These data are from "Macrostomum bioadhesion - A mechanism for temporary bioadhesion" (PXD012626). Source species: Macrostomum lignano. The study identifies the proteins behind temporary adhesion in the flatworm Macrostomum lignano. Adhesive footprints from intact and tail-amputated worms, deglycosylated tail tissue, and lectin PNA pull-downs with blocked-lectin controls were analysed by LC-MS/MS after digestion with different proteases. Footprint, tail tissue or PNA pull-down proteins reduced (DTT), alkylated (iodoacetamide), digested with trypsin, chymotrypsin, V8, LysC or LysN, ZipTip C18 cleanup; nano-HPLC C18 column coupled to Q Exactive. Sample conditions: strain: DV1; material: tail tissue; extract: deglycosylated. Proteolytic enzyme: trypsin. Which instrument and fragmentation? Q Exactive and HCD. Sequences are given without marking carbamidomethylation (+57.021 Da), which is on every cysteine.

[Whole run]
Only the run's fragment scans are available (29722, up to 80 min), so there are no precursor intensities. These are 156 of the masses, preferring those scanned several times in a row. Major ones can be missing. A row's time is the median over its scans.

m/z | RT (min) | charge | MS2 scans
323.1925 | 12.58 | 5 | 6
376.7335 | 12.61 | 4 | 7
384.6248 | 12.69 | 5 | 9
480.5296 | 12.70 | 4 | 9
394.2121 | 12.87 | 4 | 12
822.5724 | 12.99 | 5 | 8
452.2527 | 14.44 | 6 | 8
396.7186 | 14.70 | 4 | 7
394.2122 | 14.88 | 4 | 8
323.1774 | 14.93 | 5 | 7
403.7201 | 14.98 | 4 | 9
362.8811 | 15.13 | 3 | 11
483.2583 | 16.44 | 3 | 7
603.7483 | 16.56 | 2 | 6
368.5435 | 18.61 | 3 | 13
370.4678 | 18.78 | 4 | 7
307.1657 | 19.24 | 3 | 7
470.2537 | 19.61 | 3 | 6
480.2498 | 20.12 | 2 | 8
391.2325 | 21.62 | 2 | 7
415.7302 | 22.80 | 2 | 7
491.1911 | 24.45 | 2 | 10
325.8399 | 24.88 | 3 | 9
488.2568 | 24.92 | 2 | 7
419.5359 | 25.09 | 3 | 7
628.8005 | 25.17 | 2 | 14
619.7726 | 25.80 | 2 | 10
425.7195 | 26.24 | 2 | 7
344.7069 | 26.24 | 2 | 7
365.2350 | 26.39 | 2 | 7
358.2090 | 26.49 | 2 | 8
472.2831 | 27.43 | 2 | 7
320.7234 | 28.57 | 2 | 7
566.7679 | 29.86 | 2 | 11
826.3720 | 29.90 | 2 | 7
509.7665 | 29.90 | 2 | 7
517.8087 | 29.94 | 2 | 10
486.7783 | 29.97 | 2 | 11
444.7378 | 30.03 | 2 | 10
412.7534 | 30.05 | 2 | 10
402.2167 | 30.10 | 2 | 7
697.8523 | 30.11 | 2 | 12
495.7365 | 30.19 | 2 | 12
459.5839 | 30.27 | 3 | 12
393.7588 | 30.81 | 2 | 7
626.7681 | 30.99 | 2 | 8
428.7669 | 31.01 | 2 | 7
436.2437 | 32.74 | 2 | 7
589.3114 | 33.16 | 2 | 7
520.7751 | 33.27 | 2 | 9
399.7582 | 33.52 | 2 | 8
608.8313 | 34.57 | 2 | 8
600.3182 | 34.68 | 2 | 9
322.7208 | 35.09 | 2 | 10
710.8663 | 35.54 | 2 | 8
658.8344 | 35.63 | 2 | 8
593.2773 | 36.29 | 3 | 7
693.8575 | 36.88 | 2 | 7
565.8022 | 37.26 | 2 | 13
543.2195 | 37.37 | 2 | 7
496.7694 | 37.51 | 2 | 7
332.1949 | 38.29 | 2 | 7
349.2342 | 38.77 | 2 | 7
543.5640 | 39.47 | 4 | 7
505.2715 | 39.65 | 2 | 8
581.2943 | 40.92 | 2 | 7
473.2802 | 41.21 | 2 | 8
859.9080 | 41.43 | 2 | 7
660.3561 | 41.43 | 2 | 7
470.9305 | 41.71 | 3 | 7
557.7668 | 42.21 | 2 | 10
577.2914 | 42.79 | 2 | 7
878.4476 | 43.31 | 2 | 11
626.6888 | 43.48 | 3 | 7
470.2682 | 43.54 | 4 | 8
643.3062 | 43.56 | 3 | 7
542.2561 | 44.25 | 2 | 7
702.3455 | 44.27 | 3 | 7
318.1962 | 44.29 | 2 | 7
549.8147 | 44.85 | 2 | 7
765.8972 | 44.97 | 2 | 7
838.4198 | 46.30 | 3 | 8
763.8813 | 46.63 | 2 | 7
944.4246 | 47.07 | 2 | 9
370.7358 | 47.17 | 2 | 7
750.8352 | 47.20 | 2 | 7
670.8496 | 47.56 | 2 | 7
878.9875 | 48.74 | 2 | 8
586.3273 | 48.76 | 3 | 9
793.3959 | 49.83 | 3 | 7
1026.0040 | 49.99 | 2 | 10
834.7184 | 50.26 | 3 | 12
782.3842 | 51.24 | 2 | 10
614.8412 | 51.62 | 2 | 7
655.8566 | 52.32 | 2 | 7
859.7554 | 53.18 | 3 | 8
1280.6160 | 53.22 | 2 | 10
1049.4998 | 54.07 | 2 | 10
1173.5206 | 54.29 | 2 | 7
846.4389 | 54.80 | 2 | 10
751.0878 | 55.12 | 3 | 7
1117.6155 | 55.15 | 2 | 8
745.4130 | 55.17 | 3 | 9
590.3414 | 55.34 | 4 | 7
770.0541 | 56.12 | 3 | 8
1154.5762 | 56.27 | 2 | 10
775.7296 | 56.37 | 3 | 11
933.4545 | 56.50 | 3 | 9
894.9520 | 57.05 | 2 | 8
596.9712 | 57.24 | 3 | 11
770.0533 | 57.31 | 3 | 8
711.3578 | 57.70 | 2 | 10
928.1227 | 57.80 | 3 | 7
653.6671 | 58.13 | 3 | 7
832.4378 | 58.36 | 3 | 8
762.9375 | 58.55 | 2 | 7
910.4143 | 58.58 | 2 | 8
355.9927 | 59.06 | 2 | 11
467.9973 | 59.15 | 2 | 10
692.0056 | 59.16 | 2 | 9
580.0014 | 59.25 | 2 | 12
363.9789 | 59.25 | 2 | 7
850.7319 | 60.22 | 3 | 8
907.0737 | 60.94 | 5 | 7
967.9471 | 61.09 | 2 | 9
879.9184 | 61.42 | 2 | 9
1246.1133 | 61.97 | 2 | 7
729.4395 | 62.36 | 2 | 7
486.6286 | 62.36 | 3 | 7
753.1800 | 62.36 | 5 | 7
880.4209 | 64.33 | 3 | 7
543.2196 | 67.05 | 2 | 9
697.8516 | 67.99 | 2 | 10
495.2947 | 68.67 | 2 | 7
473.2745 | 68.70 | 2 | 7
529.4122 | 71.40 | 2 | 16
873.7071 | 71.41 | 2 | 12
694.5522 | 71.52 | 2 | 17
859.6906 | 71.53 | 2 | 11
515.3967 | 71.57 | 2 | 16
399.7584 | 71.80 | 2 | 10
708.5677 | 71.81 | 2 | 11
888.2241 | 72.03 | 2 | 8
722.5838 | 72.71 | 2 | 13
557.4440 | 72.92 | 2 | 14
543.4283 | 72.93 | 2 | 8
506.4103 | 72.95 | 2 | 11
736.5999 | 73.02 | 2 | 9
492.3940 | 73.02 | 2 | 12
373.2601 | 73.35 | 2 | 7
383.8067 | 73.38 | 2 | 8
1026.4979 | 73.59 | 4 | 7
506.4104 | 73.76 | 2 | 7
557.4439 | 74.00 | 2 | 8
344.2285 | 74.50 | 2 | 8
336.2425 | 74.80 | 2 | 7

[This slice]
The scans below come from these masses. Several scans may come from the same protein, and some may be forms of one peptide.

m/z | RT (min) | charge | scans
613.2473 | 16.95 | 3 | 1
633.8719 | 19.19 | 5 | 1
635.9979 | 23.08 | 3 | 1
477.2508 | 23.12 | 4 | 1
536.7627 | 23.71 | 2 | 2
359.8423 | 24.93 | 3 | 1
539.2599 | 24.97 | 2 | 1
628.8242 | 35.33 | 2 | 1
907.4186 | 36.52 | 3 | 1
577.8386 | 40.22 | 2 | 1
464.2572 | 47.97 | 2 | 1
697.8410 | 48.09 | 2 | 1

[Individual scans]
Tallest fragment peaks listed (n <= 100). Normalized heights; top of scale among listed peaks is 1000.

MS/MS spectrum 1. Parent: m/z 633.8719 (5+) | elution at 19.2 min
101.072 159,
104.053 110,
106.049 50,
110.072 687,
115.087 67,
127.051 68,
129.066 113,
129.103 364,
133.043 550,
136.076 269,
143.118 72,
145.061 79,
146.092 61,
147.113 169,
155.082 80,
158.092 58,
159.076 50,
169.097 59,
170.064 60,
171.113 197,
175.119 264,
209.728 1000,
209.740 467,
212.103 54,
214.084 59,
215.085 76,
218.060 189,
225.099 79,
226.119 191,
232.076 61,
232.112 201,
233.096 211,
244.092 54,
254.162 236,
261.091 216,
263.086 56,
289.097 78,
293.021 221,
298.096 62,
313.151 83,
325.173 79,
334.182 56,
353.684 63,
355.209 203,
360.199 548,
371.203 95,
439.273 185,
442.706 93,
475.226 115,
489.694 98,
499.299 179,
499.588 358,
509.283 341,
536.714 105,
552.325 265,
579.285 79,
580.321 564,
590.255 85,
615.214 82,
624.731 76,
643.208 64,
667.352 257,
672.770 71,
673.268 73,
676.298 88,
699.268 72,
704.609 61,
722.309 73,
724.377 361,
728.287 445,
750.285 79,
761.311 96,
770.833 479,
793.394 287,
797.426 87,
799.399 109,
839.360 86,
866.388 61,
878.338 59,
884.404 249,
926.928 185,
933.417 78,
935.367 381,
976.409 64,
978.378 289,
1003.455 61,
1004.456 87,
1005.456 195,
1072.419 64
Candidates:
#1 RPTPGASGCVACNCHPVGSQHGQCDDQGR [99%]
Source protein: Laminin subunit gamma-3 (BOX15_Mlig011187g1, A0A267FX41)
Peak annotations: 110.07 immonium H | 580.32 b6 | 133.04 immonium C(cam) | 360.20 y3 | 770.83 y14++ | 728.29 y19+++ | 935.37 y8 | 724.38 b8 | 509.28 b5 | 552.33 a6 | 175.12 y1 | 667.35 b7 | 884.40 b9 | 254.16 b2 | 355.21 b3 | 171.11 VA internal | 226.12 PGA internal | 218.06 GC internal | 101.07 immonium Q | 475.23 y4 | 129.07 GA internal | 536.71 y9++ | 761.31 y20+++ | 442.71 b9++ | 839.36 y15++ | 590.26 y5 | 313.15 PGAS internal | 155.08 PG internal | 750.29 y6 | 145.06 SG internal | 325.17 b7-H2O++ | 289.10 QC internal | 722.31 y13++ | 673.27 y12++ isotope | 143.12 VA-CO internal | 672.77 y12++ | 127.05 SG-H2O internal | 976.41 y17++ | 1072.42 y9 | 353.68 b8-H2O++ | 298.10 CH internal | 704.61 y18+++ | 866.39 b9-H2O | 232.08 AC internal | 878.34 y7 | 158.09 y1-NH3 | 334.18 b7++ | 244.09 DQ internal | 159.08 AS internal

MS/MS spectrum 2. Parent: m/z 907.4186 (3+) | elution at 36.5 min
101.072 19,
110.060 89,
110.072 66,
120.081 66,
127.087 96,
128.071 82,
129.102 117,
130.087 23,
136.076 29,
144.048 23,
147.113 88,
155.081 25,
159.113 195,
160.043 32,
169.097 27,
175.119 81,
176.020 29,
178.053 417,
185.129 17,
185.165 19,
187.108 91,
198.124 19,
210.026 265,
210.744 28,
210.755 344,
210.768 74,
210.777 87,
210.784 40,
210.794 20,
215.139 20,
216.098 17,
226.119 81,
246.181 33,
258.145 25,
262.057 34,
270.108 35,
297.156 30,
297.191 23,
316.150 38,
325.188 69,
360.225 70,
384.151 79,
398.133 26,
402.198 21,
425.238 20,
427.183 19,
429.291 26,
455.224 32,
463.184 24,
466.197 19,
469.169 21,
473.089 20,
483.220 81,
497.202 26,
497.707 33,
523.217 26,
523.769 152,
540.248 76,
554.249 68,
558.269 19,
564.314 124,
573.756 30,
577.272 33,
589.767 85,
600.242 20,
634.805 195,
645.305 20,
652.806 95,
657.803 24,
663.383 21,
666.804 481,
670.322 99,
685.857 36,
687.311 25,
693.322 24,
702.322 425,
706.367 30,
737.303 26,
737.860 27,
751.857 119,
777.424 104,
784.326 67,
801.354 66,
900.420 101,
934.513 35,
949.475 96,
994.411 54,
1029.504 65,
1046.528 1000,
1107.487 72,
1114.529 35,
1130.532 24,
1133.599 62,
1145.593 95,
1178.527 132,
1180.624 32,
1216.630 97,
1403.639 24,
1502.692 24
Candidates: no peptide assigned

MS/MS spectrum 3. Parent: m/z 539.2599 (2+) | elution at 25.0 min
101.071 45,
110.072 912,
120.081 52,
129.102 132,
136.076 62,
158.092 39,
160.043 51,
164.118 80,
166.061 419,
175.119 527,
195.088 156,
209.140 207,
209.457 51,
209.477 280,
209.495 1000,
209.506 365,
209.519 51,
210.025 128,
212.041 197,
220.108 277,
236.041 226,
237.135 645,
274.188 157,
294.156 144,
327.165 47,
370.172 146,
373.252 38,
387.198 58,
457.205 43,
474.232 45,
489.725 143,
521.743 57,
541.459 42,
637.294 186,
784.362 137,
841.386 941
Candidates:
#1 VHGFYSPDR [99%]
Source protein: ATP synthase subunit f, mitochondrial (BOX15_Mlig013949g2, A0A267FE45)
Peak annotations: 841.39 y7 | 110.07 immonium H | 237.14 b2 | 175.12 y1 | 209.14 a2 | 637.29 y5 | 195.09 HG internal | 370.17 y3-NH3 | 294.16 b3 | 489.73 y8++ | 784.36 y6 | 136.08 immonium Y | 387.20 y3 | 120.08 immonium F | 474.23 y4 | 457.21 y4-NH3 | 158.09 y1-NH3

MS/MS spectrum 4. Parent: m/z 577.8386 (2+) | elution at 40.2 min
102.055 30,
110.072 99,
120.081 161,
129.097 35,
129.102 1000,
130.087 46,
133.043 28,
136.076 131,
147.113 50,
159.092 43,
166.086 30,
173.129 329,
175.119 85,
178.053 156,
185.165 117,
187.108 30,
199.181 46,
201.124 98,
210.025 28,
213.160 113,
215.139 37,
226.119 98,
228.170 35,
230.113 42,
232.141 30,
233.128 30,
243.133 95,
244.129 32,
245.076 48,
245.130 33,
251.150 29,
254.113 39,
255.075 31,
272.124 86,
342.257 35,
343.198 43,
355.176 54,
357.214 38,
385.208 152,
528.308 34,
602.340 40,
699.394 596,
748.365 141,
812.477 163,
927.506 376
Candidates:
#1 VKDLPAWLGR [99%]
Source protein: ATP synthase subunit f, mitochondrial (BOX15_Mlig013949g2, A0A267FE45)
Peak annotations: 699.39 y6 | 927.51 y8 | 812.48 y7 | 175.12 y1 | 355.18 PAW internal | 159.09 immonium W | 343.20 b3 | 602.34 y5 | 357.21 KDL internal | 228.17 b2 | 528.31 y9++ | 232.14 y2

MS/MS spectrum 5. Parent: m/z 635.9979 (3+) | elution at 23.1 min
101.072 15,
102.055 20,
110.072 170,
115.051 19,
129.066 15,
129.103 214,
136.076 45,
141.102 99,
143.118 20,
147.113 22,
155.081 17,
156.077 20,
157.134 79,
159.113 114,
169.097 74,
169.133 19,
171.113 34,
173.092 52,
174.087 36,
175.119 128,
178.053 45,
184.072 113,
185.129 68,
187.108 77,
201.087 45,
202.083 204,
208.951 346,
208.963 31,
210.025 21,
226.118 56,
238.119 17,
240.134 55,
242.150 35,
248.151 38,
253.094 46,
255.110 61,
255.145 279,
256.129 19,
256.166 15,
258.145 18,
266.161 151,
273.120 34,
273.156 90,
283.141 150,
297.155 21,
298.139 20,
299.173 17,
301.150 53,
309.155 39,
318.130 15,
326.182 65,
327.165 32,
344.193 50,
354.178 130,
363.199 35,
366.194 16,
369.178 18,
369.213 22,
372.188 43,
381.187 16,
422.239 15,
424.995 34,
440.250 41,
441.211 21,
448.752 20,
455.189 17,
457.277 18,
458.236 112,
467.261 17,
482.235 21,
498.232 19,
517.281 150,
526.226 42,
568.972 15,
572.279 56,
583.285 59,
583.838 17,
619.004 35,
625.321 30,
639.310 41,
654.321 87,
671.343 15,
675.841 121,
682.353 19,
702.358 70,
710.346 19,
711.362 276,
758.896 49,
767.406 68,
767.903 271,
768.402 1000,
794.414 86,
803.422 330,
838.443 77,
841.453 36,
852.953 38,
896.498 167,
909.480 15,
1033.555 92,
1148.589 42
Candidates:
#1 GGSVALATTDHKPVNPGER [99%]
Source protein: PPM-type phosphatase domain-containing protein (BOX15_Mlig025604g1, A0A267H7N0)
Peak annotations: 768.40 y7 | 803.42 y15++ | 711.36 y13++ | 767.90 y14++ | 202.08 b3 | 110.07 immonium H | 896.50 y8 | 266.16 HK internal | 283.14 b4-H2O | 517.28 y9++ | 354.18 b5-H2O | 175.12 y1 | 675.84 y12++ | 159.11 SV-CO internal | 184.07 b3-H2O | 458.24 y4 | 1033.56 y9 | 273.16 a4 | 654.32 y6-NH3 | 794.41 y15-H2O++ | 157.13 AL-CO internal | 187.11 SV internal | 169.10 SV-H2O internal | 702.36 y13-H2O++ | 185.13 AL internal | 572.28 y5 | 240.13 SVA-H2O internal | 301.15 b4 | 173.09 AT internal | 344.19 a5 | 758.90 y14-H2O++ | 253.09 DH internal | 372.19 b5 | 1148.59 y10 | 852.95 y16++ | 174.09 a3 | 171.11 VA internal | 625.32 y11++ | 441.21 y4-NH3 | 482.24 TDHK internal | 102.06 immonium E | 143.12 VA-CO internal | 448.75 y8++ | 115.05 b2 | 258.15 SVA internal | 155.08 PG internal | 455.19 TTDH internal | 467.26 b6-H2O | 381.19 DHK internal | 318.13 TTD internal | 256.17 ALA internal | 671.34 y6 | 568.97 y16+++

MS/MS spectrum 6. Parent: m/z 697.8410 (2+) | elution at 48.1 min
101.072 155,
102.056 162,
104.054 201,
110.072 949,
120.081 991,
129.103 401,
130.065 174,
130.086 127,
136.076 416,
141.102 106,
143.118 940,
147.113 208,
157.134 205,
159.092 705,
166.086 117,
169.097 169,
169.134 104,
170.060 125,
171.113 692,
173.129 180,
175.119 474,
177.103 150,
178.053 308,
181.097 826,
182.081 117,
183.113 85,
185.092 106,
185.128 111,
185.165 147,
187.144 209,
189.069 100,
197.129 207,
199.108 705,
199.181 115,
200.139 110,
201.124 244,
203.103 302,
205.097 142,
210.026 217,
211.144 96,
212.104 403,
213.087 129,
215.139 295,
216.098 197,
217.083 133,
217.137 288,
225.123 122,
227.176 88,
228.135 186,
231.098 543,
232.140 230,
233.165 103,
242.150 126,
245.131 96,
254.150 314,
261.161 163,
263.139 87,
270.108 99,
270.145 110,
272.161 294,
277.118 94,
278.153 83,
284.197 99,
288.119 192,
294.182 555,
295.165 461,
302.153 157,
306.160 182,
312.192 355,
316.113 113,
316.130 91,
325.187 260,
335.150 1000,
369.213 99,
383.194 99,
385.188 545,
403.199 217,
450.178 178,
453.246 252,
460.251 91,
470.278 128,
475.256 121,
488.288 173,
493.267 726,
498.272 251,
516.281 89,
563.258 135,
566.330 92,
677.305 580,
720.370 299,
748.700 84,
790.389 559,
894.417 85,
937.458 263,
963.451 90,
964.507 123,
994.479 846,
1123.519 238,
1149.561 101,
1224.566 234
Candidates:
#1 GITEGFLNLDCR [99%]
Source protein: PPM-type phosphatase domain-containing protein (BOX15_Mlig025604g1, A0A267H7N0)
Peak annotations: 335.15 y2 | 120.08 immonium F | 143.12 a2 | 994.48 y8 | 171.11 b2 | 677.31 y5 | 790.39 y6 | 175.12 y1 | 254.15 b3-H2O | 272.16 b3 | 937.46 y7 | 1123.52 y9 | 1224.57 y10 | 288.12 TEG internal | 450.18 y3 | 488.29 FLNL internal | 102.06 immonium E | 563.26 y4 | 383.19 b4-H2O | 270.11 TEG-H2O internal

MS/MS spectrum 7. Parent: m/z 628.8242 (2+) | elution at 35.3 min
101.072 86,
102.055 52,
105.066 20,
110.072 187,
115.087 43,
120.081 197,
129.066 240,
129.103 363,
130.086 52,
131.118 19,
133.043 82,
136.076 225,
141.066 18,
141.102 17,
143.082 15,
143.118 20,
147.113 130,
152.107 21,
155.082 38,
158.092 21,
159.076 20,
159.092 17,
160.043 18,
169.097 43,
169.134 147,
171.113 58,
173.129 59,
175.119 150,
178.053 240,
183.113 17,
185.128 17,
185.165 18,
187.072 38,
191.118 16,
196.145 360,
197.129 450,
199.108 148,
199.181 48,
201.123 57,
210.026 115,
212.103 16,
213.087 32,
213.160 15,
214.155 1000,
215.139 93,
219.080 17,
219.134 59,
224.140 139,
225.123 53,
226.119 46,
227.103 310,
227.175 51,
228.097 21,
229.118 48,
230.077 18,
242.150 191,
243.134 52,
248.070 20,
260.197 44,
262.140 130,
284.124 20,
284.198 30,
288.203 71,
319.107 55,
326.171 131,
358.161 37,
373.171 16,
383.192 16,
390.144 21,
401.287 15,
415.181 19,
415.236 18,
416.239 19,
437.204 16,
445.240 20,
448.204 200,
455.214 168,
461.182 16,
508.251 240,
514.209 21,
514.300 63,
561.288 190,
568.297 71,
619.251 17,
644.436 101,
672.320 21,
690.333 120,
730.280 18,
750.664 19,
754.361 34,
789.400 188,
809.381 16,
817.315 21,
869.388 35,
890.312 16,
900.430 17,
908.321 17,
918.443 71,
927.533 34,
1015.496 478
Candidates:
#1 QIPEVEIGEDK [99%]
Source protein: PPM-type phosphatase domain-containing protein (BOX15_Mlig025604g1, A0A267H7N0)
Peak annotations: 214.16 a2 | 1015.50 y9 | 129.10 y1-H2O | 508.25 y9++ | 448.20 y4 | 242.15 b2 | 561.29 y5 | 789.40 y7 | 455.21 PEVE internal | 224.14 b2-H2O | 326.17 PEV internal | 147.11 y1 | 262.14 y2 | 690.33 y6 | 101.07 a1 | 568.30 PEVEI internal | 918.44 y8 | 225.12 b2-NH3 | 130.09 y1-NH3 | 102.06 immonium E | 358.16 EVE internal | 672.32 y6-H2O | 415.18 IGED internal | 900.43 y8-H2O | 373.17 y3-H2O

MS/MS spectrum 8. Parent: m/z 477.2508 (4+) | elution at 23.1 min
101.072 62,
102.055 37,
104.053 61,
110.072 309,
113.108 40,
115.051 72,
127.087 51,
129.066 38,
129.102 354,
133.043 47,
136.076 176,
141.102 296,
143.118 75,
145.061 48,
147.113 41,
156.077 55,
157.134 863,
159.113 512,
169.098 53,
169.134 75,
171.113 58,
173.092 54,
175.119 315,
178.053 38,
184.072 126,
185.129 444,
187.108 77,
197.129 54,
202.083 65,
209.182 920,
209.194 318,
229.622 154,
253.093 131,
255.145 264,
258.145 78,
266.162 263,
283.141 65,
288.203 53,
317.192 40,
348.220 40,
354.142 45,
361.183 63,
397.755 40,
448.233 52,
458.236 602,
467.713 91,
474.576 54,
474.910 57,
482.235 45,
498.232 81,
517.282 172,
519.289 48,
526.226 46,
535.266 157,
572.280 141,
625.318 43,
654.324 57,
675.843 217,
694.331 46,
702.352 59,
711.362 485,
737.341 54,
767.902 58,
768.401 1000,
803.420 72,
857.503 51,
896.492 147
Same neutral mass as scan 5, at another charge and at about the same time. Shared peaks include scan 5's y7, y8, y9++, y11++, y12++, y13++, y14++ and y15++.
Candidates:
#1 GGSVALATTDHKPVNPGER [99%]
Source protein: PPM-type phosphatase domain-containing protein (BOX15_Mlig025604g1, A0A267H7N0)
Peak annotations: 768.40 y7 | 458.24 y4 | 711.36 y13++ | 175.12 y1 | 110.07 immonium H | 675.84 y12++ | 517.28 y9++ | 229.62 y4++ | 896.49 y8 | 572.28 y5 | 184.07 b3-H2O | 258.15 SVA internal | 115.05 b2 | 803.42 y15++ | 202.08 b3 | 283.14 b4-H2O | 361.18 y3 | 702.35 y13-H2O++ | 767.90 y14++ | 474.91 y13+++ isotope | 654.32 y6-NH3 | 474.58 y13+++ | 354.14 TDH internal | 482.24 TDHK internal | 625.32 y11++ | 102.06 immonium E

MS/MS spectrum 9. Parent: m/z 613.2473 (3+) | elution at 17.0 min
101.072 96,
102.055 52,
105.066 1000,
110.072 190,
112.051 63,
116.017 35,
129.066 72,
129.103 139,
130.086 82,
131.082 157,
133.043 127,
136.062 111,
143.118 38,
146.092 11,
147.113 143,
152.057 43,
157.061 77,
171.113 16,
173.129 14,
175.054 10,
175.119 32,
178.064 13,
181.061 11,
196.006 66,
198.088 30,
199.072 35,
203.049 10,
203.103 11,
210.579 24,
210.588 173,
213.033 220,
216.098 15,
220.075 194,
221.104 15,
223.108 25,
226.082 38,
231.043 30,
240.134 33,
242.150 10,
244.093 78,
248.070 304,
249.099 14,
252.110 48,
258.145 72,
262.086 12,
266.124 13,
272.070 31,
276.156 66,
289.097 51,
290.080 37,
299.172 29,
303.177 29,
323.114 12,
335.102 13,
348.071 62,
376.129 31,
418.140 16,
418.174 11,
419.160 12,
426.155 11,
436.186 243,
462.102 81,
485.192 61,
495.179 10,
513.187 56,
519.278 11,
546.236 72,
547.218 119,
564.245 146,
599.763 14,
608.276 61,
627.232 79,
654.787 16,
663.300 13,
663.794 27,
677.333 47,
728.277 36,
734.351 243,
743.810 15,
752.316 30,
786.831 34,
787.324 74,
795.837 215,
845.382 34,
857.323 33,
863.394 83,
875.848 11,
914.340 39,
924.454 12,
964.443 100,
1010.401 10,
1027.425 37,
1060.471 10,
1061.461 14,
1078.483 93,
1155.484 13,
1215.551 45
Candidates:
#1 SCSCQHNTEGIQCEK [99%]
Source protein: Laminin subunit gamma-3 (BOX15_Mlig011187g1, A0A267FX41)
Peak annotations: 248.07 b2 | 436.19 y3 | 734.35 y6 | 795.84 y13++ | 220.08 a2 | 110.07 immonium H | 564.25 y4 | 147.11 y1 | 129.10 y1-H2O | 133.04 immonium C(cam) | 547.22 y4-NH3 | 964.44 y8 | 101.07 immonium Q | 1078.48 y9 | 863.39 y7 | 130.09 y1-NH3 | 787.32 y13-NH3++ | 258.15 y2-H2O | 546.24 y4-H2O | 276.16 y2 | 608.28 y10++ | 513.19 SCQH internal | 102.06 immonium E | 289.10 CQ internal | 252.11 HN internal | 677.33 y5 | 1215.55 y10 | 143.12 GI-CO internal | 290.08 CE internal | 845.38 y7-H2O | 786.83 y13-H2O++ | 272.07 CE-H2O internal | 376.13 SCQ internal | 752.32 y12++ | 198.09 NT-H2O internal | 299.17 GIQ internal | 663.79 y11-NH3++ | 171.11 GI internal | 418.14 QCE internal | 216.10 NT internal | 743.81 y12-NH3++ | 1061.46 y9-NH3 | 599.76 y10-NH3++ | 663.30 y11-H2O++ | 266.12 QH internal | 335.10 b3 | 262.09 CE-CO internal | 419.16 y3-NH3 | 875.85 y14++ | 418.17 y3-H2O | 426.16 CQH internal | 242.15 IQ internal | 1060.47 y9-H2O

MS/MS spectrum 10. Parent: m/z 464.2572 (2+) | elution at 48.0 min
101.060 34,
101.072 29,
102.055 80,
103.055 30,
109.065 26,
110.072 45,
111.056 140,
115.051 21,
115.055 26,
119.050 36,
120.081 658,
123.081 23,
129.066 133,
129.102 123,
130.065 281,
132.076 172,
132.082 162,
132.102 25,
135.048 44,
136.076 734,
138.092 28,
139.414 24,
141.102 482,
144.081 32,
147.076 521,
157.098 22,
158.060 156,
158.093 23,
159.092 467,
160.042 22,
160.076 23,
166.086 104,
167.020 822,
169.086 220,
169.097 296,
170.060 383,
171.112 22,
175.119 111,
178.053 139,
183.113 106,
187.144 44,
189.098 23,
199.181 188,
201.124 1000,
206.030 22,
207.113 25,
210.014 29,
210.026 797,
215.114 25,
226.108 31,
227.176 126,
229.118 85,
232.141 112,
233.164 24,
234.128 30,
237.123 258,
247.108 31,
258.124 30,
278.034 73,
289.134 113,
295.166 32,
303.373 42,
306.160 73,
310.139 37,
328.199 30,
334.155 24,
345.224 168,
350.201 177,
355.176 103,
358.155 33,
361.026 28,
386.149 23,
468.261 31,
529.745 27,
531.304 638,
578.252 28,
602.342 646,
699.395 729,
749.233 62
Compared with scan 4, the neutral mass is about 227.16 Da lighter. Shared peaks include that scan's y1, y2, y5 and y6.
Candidates:
#1 DLPAWLGR [95%]
Source protein: ATP synthase subunit f, mitochondrial (BOX15_Mlig013949g2, A0A267FE45)
Peak annotations: 201.12 a2 | 699.40 y6 | 602.34 y5 | 531.30 y4 | 159.09 immonium W | 350.20 y6++ | 345.22 y3 | 232.14 y2 | 175.12 y1 | 355.18 PAW internal | 229.12 b2 | 468.26 LPAW internal | 328.20 y3-NH3 | 215.11 y2-NH3 | 158.09 y1-NH3

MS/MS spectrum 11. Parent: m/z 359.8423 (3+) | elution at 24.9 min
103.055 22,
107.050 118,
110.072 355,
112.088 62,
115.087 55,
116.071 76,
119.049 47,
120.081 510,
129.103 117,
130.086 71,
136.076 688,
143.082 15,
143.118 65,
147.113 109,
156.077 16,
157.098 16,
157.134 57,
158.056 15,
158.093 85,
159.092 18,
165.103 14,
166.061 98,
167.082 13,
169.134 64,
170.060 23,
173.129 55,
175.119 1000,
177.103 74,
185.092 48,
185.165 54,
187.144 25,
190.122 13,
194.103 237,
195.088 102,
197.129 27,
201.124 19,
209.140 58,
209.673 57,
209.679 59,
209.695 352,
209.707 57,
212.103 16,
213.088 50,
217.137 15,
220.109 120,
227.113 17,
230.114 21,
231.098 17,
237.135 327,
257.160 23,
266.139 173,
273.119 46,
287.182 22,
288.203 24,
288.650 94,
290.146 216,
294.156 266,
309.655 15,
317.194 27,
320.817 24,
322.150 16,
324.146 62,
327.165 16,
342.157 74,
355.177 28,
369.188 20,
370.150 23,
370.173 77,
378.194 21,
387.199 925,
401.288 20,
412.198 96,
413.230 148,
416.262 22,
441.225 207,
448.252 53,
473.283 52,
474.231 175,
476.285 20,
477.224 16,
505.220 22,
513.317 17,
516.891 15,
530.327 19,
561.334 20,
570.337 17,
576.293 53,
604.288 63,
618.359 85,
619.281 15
The same neutral mass as scan 3, in a different charge state and at about the same time. Shared peaks include scan 3's b2, b3, y1, y3 and y4.
Candidates:
#1 VHGFYSPDR [99%]
Source protein: ATP synthase subunit f, mitochondrial (BOX15_Mlig013949g2, A0A267FE45)
Peak annotations: 175.12 y1 | 387.20 y3 | 136.08 immonium Y | 120.08 immonium F | 110.07 immonium H | 237.14 b2 | 294.16 b3 | 194.10 y3++ | 290.15 y2 | 441.23 b4 | 474.23 y4 | 413.23 a4 | 195.09 HG internal | 158.09 y1-NH3 | 370.17 y3-NH3 | 342.16 HGF internal | 604.29 b5 | 112.09 immonium R-NH3 | 209.14 a2 | 576.29 a5 | 213.09 PD internal | 185.09 SP internal | 273.12 y2-NH3 | 505.22 HGFY internal | 369.19 y3-H2O | 157.10 SP-CO internal | 619.28 y5-H2O | 167.08 SP-H2O internal

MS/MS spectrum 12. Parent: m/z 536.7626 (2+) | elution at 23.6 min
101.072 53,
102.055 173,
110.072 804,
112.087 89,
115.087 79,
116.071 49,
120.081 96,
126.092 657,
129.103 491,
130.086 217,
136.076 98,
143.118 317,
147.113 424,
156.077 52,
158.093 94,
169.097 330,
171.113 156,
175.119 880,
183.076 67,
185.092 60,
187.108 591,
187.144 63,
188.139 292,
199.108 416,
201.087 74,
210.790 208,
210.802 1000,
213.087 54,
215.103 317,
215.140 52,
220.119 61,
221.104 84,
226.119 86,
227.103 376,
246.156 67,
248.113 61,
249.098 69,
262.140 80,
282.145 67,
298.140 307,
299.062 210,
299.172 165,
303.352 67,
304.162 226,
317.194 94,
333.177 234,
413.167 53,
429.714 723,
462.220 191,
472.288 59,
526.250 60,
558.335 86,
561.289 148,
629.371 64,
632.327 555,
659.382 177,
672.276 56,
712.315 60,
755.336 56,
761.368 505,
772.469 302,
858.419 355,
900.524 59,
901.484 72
Candidates:
#1 VDPEAVEADK [99%]
Source protein: PPM-type phosphatase domain-containing protein (BOX15_Mlig025604g1, A0A267H7N0)
Peak annotations: 429.71 y8++ | 187.11 a2 | 632.33 y6 | 761.37 y7 | 129.10 y1-H2O | 147.11 y1 | 858.42 y8 | 215.10 b2 | 298.14 PEA internal | 333.18 y3 | 130.09 y1-NH3 | 462.22 y4 | 102.06 immonium E | 561.29 y5 | 262.14 y2 | 526.25 PEAVE internal | 413.17 DPEA internal

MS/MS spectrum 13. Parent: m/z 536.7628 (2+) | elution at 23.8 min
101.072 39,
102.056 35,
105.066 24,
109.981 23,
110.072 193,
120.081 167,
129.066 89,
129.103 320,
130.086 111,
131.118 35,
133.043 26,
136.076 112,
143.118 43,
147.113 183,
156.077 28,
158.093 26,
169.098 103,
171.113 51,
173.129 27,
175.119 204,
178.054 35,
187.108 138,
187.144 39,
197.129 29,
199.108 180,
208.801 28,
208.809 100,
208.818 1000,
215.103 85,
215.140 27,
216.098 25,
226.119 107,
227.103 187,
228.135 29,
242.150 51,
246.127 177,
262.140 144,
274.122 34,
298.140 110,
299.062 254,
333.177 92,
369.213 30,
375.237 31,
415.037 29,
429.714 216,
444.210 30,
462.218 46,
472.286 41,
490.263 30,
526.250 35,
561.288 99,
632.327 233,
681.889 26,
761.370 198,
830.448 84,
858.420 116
The same precursor as scan 12 and at about the same time. Recurring here: that scan's y2, y3, y4, y5, y6, y7, y8 and y8++.
Candidates:
#1 VDPEAVEADK [99%]
Source protein: PPM-type phosphatase domain-containing protein (BOX15_Mlig025604g1, A0A267H7N0)
Peak annotations: 129.10 y1-H2O | 632.33 y6 | 429.71 y8++ | 761.37 y7 | 147.11 y1 | 262.14 y2 | 187.11 a2 | 858.42 y8 | 130.09 y1-NH3 | 298.14 PEA internal | 561.29 y5 | 333.18 y3 | 215.10 b2 | 462.22 y4 | 102.06 immonium E | 526.25 PEAVE internal | 444.21 y4-H2O

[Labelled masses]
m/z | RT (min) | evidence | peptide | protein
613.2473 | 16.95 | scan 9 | SCSCQHNTEGIQCEK | Laminin subunit gamma-3 (A0A267FX41)
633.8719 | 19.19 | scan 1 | RPTPGASGCVACNCHPVGSQHGQCDDQGR | Laminin subunit gamma-3 (A0A267FX41)
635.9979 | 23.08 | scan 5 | GGSVALATTDHKPVNPGER | PPM-type phosphatase domain-containing protein (A0A267H7N0)
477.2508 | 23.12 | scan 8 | GGSVALATTDHKPVNPGER | PPM-type phosphatase domain-containing protein (A0A267H7N0)
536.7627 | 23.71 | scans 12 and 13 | VDPEAVEADK | PPM-type phosphatase domain-containing protein (A0A267H7N0)
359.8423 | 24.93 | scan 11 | VHGFYSPDR | ATP synthase subunit f, mitochondrial (A0A267FE45)
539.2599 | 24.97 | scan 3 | VHGFYSPDR | ATP synthase subunit f, mitochondrial (A0A267FE45)
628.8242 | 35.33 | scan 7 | QIPEVEIGEDK | PPM-type phosphatase domain-containing protein (A0A267H7N0)
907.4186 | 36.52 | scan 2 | not assigned | -
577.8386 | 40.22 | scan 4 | VKDLPAWLGR | ATP synthase subunit f, mitochondrial (A0A267FE45)
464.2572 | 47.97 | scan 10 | DLPAWLGR | ATP synthase subunit f, mitochondrial (A0A267FE45)
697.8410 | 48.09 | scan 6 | GITEGFLNLDCR | PPM-type phosphatase domain-containing protein (A0A267H7N0)

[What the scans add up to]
- Scans 1 and 9: 2 peptides of Laminin subunit gamma-3 (BOX15_Mlig011187g1, A0A267FX41). These scans cover residues 314-328 and 400-428 of its 1685 residues.
- Scans 3, 4, 10 and 11: 3 peptides of ATP synthase subunit f, mitochondrial (BOX15_Mlig013949g2, A0A267FE45). These scans cover residues 25-33 and 47-56 of its 118 residues.
- Scans 5, 6, 7, 8, 12 and 13: 4 peptides of PPM-type phosphatase domain-containing protein (BOX15_Mlig025604g1, A0A267H7N0). These scans cover residues 102-113, 116-126, 156-174 and 299-308 of its 375 residues.